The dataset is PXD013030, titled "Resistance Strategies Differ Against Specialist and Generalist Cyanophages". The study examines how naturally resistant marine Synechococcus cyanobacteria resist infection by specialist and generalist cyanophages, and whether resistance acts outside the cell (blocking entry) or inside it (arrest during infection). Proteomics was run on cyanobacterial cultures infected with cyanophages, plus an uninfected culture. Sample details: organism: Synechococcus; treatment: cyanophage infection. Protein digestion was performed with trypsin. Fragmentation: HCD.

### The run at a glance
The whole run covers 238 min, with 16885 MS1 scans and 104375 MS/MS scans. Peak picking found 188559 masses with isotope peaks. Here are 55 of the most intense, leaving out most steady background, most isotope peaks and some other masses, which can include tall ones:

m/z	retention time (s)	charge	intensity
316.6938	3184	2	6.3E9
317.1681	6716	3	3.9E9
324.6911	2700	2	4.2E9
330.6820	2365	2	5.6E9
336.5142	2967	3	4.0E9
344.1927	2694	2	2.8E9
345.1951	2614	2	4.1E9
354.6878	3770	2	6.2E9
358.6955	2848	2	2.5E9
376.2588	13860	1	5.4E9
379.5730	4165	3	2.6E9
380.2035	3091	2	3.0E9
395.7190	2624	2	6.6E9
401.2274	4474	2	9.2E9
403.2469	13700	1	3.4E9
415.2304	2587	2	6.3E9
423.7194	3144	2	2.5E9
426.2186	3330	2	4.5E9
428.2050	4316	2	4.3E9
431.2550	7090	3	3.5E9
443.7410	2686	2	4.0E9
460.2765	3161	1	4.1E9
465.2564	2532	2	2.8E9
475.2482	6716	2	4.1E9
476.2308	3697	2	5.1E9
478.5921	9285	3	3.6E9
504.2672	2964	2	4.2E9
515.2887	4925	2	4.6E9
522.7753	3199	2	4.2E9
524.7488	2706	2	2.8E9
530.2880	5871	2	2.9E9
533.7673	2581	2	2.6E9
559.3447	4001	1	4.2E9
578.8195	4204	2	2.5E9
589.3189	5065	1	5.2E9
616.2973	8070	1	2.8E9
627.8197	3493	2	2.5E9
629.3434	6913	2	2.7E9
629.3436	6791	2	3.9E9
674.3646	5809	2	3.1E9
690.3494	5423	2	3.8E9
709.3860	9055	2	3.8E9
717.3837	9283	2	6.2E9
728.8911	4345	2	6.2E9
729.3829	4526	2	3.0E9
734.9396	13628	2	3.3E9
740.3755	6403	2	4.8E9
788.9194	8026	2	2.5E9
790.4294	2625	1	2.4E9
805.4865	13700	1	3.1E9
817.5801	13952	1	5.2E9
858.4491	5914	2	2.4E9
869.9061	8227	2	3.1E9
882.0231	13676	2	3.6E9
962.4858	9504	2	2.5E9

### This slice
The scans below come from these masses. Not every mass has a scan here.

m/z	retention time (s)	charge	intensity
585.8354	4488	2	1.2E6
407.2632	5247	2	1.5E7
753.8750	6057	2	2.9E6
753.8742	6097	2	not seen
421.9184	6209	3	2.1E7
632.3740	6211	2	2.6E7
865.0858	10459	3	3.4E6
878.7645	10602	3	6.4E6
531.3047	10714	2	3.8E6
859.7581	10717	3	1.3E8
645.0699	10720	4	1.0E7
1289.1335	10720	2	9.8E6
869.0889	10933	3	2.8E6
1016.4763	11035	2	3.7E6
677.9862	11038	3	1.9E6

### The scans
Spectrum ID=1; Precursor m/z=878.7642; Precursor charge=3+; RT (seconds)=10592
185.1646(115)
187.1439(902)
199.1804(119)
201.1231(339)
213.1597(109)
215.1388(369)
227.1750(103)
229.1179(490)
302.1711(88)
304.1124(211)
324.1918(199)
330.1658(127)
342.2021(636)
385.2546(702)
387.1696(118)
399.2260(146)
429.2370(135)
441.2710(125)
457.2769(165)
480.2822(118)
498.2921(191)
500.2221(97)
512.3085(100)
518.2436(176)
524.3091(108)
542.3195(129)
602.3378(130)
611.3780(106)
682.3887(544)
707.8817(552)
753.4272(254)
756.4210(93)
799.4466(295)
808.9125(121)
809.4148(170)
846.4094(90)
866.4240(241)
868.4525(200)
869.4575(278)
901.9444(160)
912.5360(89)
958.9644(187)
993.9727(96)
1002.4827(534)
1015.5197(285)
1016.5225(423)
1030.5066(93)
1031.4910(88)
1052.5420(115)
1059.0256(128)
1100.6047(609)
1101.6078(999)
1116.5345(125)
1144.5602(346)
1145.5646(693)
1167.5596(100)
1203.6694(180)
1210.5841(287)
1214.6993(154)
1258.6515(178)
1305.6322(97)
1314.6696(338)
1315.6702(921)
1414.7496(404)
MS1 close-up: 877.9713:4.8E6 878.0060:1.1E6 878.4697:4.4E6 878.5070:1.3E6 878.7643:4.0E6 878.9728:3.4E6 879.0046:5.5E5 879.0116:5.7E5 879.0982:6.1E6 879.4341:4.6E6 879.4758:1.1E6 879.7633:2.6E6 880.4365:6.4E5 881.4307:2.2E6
Possible peptides: {"TISTDISNADSDPNPH[+57.0215]IWLDPIR": "moderate, 75%"}
Explained peaks: 187.1439 = a2 | 215.1388 = b2 | 302.1711 = b3 | 304.1124 = int. STD | 330.1658 = int. TDI | 385.2546 = y3 | 518.2436 = b5 | 602.3378 = y9 2+ | 707.8817 = y11 2+ | 799.4466 = y6 | 808.9125 = y13 2+ | 809.4148 = y13 2+ 13C | 866.4240 = y14 2+ | 901.9444 = y15 2+ | 912.5360 = y7 | 958.9644 = y16 2+ | 993.9727 = y17-NH3 2+ | 1002.4827 = y17 2+ | 1059.0256 = y18 2+ | 1116.5345 = y19 2+ | 1203.6694 = y9 | 1210.5841 = y21 2+ | 1414.7496 = y11

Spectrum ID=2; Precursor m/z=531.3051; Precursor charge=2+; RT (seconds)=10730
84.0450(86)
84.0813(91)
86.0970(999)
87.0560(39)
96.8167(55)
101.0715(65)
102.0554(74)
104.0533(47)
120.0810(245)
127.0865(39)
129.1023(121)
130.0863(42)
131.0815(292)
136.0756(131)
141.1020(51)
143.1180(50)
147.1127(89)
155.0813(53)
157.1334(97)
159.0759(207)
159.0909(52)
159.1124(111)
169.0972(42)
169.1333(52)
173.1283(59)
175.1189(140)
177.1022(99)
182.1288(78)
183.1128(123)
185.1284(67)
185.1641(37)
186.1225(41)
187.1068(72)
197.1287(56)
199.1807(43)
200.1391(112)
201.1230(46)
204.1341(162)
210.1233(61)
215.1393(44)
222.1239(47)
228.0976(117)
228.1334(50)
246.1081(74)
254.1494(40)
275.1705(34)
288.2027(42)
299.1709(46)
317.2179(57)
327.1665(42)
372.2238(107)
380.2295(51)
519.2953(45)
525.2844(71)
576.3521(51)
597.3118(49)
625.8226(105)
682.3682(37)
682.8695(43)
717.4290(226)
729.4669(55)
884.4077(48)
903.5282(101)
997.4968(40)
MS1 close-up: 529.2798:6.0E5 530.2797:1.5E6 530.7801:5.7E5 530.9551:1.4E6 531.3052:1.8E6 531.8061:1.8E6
Possible peptides: {"SASVWTLLGK": "very high, 99%"}
Explained peaks: 84.0813 = imm(K-NH3) | 86.0970 = imm(L/I) | 129.1023 = y1-H2O | 130.0863 = y1-NH3 | 131.0815 = a2 | 147.1127 = y1 | 159.0759 = b2 | 159.0909 = imm(W) | 186.1225 = y2-H2O | 187.1068 = y2-NH3 | 197.1287 = int. TL-H2O | 204.1341 = y2 | 215.1393 = int. TL | 228.0976 = b3-H2O | 246.1081 = b3 | 317.2179 = y3 | 327.1665 = b4-H2O | 717.4290 = y6 | 903.5282 = y8

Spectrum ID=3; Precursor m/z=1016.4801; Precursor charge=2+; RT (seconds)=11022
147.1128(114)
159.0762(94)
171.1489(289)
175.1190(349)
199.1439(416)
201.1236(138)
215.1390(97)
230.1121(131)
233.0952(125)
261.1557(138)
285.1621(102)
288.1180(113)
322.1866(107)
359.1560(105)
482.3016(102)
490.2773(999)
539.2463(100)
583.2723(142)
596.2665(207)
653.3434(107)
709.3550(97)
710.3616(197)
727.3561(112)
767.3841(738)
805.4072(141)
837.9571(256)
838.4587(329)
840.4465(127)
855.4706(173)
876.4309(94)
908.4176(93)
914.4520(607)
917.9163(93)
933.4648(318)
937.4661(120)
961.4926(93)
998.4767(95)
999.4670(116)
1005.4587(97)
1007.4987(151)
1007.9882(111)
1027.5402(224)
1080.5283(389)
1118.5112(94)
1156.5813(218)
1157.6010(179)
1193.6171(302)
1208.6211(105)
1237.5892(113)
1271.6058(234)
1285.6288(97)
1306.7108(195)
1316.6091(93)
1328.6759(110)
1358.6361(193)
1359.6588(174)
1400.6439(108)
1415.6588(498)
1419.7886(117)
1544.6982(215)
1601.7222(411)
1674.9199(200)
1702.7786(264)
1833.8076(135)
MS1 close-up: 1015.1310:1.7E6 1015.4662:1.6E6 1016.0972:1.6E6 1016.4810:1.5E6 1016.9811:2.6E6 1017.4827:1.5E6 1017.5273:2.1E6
Possible peptides: {"VVMTGEGSDELFGGYPAFR": "very high, 99%"}
Explained peaks: 159.0762 = int. TG | 171.1489 = a2 | 175.1190 = y1 | 199.1439 = b2 | 233.0952 = int. MT | 288.1180 = int. TGE | 322.1866 = y2 | 490.2773 = y4 | 653.3434 = y5 | 710.3616 = y6 | 767.3841 = y7 | 914.4520 = y8 | 1027.5402 = y9 | 1118.5112 = b11 | 1156.5813 = y10 | 1271.6058 = y11 | 1358.6361 = y12 | 1415.6588 = y13 | 1544.6982 = y14 | 1601.7222 = y15 | 1702.7786 = y16 | 1833.8076 = y17

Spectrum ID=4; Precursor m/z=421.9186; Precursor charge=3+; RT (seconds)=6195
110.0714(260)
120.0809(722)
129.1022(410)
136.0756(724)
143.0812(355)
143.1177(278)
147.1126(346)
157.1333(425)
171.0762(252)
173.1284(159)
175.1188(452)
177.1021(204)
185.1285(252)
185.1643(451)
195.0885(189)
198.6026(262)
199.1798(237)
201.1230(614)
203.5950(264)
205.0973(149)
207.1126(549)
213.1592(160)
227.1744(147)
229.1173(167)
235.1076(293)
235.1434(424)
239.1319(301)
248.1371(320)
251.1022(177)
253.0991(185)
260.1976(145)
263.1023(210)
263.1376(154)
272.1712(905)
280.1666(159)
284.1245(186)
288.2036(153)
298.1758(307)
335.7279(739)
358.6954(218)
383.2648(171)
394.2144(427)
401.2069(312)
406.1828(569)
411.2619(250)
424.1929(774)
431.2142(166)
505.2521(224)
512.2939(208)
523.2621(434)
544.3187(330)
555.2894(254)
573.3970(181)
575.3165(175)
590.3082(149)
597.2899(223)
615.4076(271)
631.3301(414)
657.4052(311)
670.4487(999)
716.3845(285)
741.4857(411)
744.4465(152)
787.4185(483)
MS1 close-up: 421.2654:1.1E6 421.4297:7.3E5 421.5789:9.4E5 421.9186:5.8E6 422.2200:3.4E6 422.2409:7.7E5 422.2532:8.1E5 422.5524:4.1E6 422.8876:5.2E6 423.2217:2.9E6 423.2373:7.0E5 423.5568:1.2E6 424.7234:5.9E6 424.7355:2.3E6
Possible peptides: {"HGQTVAPSLILK": "very high, 99%"}
Explained peaks: 110.0714 = imm(H) | 129.1022 = y1-H2O | 147.1126 = y1 | 195.0885 = b2 | 203.5950 = b4-H2O 2+ | 260.1976 = y2 | 280.1666 = int. PSL-H2O | 298.1758 = int. PSL | 335.7279 = y6 2+ | 406.1828 = b4-H2O | 411.2619 = int. PSLI | 424.1929 = b4 | 505.2521 = b5-H2O | 523.2621 = b5 | 573.3970 = y5 | 670.4487 = y6 | 741.4857 = y7

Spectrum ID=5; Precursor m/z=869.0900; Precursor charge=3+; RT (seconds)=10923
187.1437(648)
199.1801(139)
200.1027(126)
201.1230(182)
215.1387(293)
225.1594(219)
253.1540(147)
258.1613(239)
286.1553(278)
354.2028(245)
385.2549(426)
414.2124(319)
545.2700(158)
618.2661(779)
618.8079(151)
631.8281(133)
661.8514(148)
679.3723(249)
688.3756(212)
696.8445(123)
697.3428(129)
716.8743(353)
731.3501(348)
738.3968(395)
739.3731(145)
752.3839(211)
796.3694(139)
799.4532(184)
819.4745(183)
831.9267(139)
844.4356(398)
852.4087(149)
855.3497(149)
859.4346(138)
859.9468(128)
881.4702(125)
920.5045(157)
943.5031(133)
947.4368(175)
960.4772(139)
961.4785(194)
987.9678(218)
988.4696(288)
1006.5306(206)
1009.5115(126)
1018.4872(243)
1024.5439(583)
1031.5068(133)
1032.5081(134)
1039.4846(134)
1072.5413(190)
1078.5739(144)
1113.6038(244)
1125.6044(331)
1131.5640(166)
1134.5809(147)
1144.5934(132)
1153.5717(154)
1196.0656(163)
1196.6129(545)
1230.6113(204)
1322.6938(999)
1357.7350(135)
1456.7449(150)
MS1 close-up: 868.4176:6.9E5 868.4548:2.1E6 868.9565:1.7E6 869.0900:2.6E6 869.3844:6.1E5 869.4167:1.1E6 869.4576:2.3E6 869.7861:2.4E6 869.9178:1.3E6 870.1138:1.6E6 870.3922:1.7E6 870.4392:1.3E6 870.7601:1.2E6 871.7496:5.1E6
Possible peptides: {"TISTDISNADS[+27.9949]DPNPHIWLDPIR": "very low, 20%", "TISTDIS[+27.9949]NADSDPNPHIWLDPIR": "very low, 20%"}
These differ only in where the modification sits.
Explained peaks (top candidate): 187.1437 = a2 | 215.1387 = b2 | 385.2549 = y3 | 679.3723 = y11 2+ | 799.4532 = y6 | 987.9678 = y17 2+ | 988.4696 = y17 2+ 13C | 1196.0656 = y21 2+ | 1357.7350 = y11

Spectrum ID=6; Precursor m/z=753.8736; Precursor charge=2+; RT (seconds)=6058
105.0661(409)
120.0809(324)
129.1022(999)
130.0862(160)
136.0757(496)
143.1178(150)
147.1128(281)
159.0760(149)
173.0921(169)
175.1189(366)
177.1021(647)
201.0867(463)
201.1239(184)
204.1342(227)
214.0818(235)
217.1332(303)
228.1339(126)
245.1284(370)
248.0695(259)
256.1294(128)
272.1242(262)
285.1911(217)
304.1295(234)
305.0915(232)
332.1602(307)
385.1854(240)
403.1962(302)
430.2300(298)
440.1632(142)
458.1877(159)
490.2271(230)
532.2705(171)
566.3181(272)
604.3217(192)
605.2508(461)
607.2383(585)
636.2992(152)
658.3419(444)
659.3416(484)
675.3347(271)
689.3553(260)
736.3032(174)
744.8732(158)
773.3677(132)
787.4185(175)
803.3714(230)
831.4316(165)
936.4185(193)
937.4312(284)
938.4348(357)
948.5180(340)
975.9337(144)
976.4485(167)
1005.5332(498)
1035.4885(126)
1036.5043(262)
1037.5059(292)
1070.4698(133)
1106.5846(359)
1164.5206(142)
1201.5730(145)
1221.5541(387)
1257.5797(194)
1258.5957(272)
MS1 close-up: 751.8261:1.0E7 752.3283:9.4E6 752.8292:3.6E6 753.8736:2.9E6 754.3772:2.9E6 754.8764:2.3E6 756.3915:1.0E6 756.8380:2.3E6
Possible peptides: {"AEAETGPSGVVFGGTK": "high, 90%"}
Explained peaks: 120.0809 = imm(F) | 129.1022 = y1-H2O | 130.0862 = y1-NH3 | 147.1128 = y1 | 173.0921 = a2 | 201.0867 = b2 | 272.1242 = b3 | 744.8732 = parent-H2O 2+ | 948.5180 = y10 | 1005.5332 = y11 | 1106.5846 = y12

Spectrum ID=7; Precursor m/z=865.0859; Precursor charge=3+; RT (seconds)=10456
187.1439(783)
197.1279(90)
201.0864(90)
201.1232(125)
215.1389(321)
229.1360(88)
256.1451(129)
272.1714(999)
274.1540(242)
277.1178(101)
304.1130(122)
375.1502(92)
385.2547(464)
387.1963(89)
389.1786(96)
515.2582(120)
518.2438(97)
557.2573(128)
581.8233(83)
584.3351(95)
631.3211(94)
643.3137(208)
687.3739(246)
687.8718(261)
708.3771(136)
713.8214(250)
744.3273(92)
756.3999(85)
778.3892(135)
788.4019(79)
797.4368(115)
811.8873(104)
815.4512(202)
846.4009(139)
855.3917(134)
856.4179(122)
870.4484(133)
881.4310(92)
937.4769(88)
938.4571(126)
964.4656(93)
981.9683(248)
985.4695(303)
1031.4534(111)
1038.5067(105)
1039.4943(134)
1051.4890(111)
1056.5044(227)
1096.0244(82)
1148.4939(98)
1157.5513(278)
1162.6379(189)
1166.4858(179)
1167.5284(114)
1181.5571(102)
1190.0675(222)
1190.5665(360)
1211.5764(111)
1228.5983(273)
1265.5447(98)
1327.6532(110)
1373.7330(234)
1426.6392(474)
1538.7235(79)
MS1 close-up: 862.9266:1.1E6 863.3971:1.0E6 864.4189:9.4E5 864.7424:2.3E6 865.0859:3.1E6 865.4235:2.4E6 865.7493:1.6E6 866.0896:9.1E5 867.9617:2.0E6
Possible peptides: {"TISTDISNADSDPNPHIW[+15.9949]LDPIR": "moderate, 70%"}
Explained peaks: 187.1439 = a2 | 197.1279 = b2-H2O | 215.1389 = b2 | 304.1130 = int. STD | 385.2547 = y3 | 518.2438 = b5 | 581.8233 = y9 2+ | 631.3211 = b6 | 687.3739 = y11 2+ | 687.8718 = y11 2+ 13C | 778.3892 = int. PHIW[+15.9949]LD | 788.4019 = y13 2+ | 797.4368 = y6-H2O | 815.4512 = y6 | 881.4310 = y15 2+ | 938.4571 = y16 2+ | 981.9683 = y17 2+ | 1038.5067 = y18 2+ | 1096.0244 = y19 2+ | 1162.6379 = y9 | 1181.5571 = y21-NH3 2+ | 1190.0675 = y21 2+ | 1190.5665 = y21 2+ 13C | 1373.7330 = y11

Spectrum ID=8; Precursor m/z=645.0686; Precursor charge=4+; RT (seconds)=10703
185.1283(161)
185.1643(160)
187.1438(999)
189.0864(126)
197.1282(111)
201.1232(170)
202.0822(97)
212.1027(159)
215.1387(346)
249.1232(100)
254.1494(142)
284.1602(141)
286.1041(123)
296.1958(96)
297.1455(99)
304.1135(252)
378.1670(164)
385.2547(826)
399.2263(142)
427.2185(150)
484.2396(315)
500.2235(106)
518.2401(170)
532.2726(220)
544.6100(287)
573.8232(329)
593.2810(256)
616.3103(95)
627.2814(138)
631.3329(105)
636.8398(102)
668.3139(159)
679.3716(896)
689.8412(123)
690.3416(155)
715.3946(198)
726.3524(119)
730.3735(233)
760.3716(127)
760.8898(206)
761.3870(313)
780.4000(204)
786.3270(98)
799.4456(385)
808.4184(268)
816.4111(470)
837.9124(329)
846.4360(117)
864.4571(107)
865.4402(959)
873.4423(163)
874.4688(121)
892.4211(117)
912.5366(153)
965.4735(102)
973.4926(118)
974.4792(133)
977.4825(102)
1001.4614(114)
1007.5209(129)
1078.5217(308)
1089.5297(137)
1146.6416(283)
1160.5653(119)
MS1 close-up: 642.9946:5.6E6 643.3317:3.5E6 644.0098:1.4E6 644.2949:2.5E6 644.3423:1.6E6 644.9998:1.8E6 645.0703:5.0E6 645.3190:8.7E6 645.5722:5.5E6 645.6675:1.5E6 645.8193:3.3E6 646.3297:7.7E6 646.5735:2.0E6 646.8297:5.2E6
Possible peptides: {"TISTDISNADSDPNPHIWLDPIR": "very high, 99%"}
Explained peaks: 187.1438 = a2 | 197.1282 = b2-H2O | 215.1387 = b2 | 284.1602 = b3-H2O | 286.1041 = int. STD-H2O | 304.1135 = int. STD | 385.2547 = y3 | 518.2401 = b5 | 573.8232 = y9 2+ | 631.3329 = b6 | 679.3716 = y11 2+ | 780.4000 = y13 2+ | 799.4456 = y6 | 837.9124 = y14 2+ | 912.5366 = y7 | 1146.6416 = y9

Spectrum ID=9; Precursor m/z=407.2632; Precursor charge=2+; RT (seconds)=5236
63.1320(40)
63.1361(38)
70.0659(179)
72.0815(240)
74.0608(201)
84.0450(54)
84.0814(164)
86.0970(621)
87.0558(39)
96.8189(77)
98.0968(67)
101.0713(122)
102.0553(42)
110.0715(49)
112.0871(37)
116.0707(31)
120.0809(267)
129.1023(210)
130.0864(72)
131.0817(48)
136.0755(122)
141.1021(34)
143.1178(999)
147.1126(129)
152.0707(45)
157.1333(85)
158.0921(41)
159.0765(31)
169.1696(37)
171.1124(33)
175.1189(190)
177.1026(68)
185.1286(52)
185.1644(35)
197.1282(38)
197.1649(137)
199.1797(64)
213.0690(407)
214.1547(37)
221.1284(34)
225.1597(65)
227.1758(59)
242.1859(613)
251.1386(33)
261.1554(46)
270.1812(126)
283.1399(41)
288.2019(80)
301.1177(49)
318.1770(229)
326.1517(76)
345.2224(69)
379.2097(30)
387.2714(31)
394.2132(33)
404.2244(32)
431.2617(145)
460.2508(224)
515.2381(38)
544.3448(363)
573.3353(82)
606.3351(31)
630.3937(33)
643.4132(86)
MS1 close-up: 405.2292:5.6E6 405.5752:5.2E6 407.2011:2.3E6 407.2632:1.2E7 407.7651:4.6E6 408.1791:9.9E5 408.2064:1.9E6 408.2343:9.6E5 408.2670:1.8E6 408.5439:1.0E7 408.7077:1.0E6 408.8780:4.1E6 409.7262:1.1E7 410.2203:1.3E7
Possible peptides: {"[+57.0215]-LVLIGNK": "high, 85%"}
Explained peaks: 72.0815 = imm(V) | 84.0814 = imm(K-NH3) | 86.0970 = imm(L/I) | 87.0558 = imm(N) | 129.1023 = y1-H2O | 130.0864 = y1-NH3 | 143.1178 = a1 | 147.1126 = y1 | 171.1124 = b1 | 199.1797 = int. LI-CO | 227.1758 = int. LI | 242.1859 = a2 | 261.1554 = y2 | 270.1812 = b2 | 318.1770 = y3 | 431.2617 = y4 | 544.3448 = y5 | 643.4132 = y6

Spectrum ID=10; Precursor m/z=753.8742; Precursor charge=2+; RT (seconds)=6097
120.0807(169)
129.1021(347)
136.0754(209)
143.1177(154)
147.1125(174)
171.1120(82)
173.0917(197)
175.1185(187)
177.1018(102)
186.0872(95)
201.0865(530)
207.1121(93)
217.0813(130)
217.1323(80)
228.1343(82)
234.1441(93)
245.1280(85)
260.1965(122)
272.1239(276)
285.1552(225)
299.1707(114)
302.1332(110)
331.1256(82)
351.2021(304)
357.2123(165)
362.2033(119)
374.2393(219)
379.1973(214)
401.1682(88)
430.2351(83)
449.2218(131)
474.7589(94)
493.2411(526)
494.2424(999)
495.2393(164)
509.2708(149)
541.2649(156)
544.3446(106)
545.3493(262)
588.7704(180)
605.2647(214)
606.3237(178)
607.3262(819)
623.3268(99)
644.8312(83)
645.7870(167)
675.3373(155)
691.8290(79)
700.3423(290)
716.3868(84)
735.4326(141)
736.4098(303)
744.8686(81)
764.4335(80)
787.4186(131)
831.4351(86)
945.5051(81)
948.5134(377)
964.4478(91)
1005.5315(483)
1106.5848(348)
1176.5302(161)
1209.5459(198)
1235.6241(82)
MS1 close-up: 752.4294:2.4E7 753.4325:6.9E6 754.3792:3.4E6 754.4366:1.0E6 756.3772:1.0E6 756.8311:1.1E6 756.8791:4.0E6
Same precursor as scan 6. Recurring here: scan 6's b2, b3, y1, y10, y11 and y12.
Possible peptides: {"AEAETGPSGVVFGGTK": "very high, 99%"}
Explained peaks: 120.0807 = imm(F) | 129.1021 = y1-H2O | 147.1125 = y1 | 173.0917 = a2 | 201.0865 = b2 | 272.1239 = b3 | 302.1332 = int. AET | 362.2033 = y4 | 401.1682 = b4 | 474.7589 = y10 2+ | 509.2708 = y5 | 644.8312 = y14-H2O 2+ | 744.8686 = parent-H2O 2+ | 764.4335 = y8 | 948.5134 = y10 | 1005.5315 = y11 | 1106.5848 = y12 | 1235.6241 = y13

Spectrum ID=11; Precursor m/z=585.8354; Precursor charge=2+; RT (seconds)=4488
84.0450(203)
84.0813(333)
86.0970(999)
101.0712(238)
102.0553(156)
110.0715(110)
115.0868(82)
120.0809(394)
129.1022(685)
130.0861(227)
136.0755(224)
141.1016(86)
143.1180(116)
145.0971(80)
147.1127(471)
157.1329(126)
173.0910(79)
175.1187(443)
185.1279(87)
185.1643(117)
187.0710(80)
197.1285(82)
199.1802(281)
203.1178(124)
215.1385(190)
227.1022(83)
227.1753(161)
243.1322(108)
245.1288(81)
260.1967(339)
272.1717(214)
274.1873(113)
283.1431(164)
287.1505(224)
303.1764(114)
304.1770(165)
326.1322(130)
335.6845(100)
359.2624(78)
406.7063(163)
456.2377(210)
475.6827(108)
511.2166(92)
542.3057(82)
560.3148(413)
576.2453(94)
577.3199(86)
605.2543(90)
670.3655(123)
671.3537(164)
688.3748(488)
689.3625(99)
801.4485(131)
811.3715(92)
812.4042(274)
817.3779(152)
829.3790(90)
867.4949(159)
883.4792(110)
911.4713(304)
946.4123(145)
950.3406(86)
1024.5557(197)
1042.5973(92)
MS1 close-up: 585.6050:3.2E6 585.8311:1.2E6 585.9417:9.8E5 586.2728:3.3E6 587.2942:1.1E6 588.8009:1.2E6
Possible peptides: {"FRPGQPEVLK": "high, 90%"}
Explained peaks: 84.0450 = imm(E-H2O) | 84.0813 = imm(K-NH3) | 86.0970 = imm(L/I) | 101.0712 = imm(Q) | 102.0553 = imm(E) | 120.0809 = imm(F) | 129.1022 = y1-H2O | 130.0861 = y1-NH3 | 147.1127 = y1 | 260.1967 = y2 | 287.1505 = b2-NH3 | 304.1770 = b2 | 359.2624 = y3 | 406.7063 = b7 2+ | 456.2377 = b8 2+ | 577.3199 = parent-NH3 2+ | 812.4042 = b7 | 867.4949 = y8 | 883.4792 = a8 | 911.4713 = b8 | 1024.5557 = b9

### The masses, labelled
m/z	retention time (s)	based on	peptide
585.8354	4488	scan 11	FRPGQPEVLK
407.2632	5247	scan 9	[+57.0215]-LVLIGNK
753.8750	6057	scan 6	AEAETGPSGVVFGGTK
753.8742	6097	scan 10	AEAETGPSGVVFGGTK
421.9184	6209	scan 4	HGQTVAPSLILK
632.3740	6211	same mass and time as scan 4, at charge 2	HGQTVAPSLILK
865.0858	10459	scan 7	TISTDISNADSDPNPHIW[+15.9949]LDPIR (uncertain)
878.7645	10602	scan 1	TISTDISNADSDPNPH[+57.0215]IWLDPIR (uncertain)
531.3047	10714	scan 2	SASVWTLLGK
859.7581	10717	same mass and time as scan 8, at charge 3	TISTDISNADSDPNPHIWLDPIR
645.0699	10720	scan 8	TISTDISNADSDPNPHIWLDPIR
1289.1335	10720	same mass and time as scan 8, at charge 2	TISTDISNADSDPNPHIWLDPIR
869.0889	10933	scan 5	TISTDISNADS[+27.9949]DPNPHIWLDPIR (only a guess)
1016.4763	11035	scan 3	VVMTGEGSDELFGGYPAFR
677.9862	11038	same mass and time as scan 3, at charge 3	VVMTGEGSDELFGGYPAFR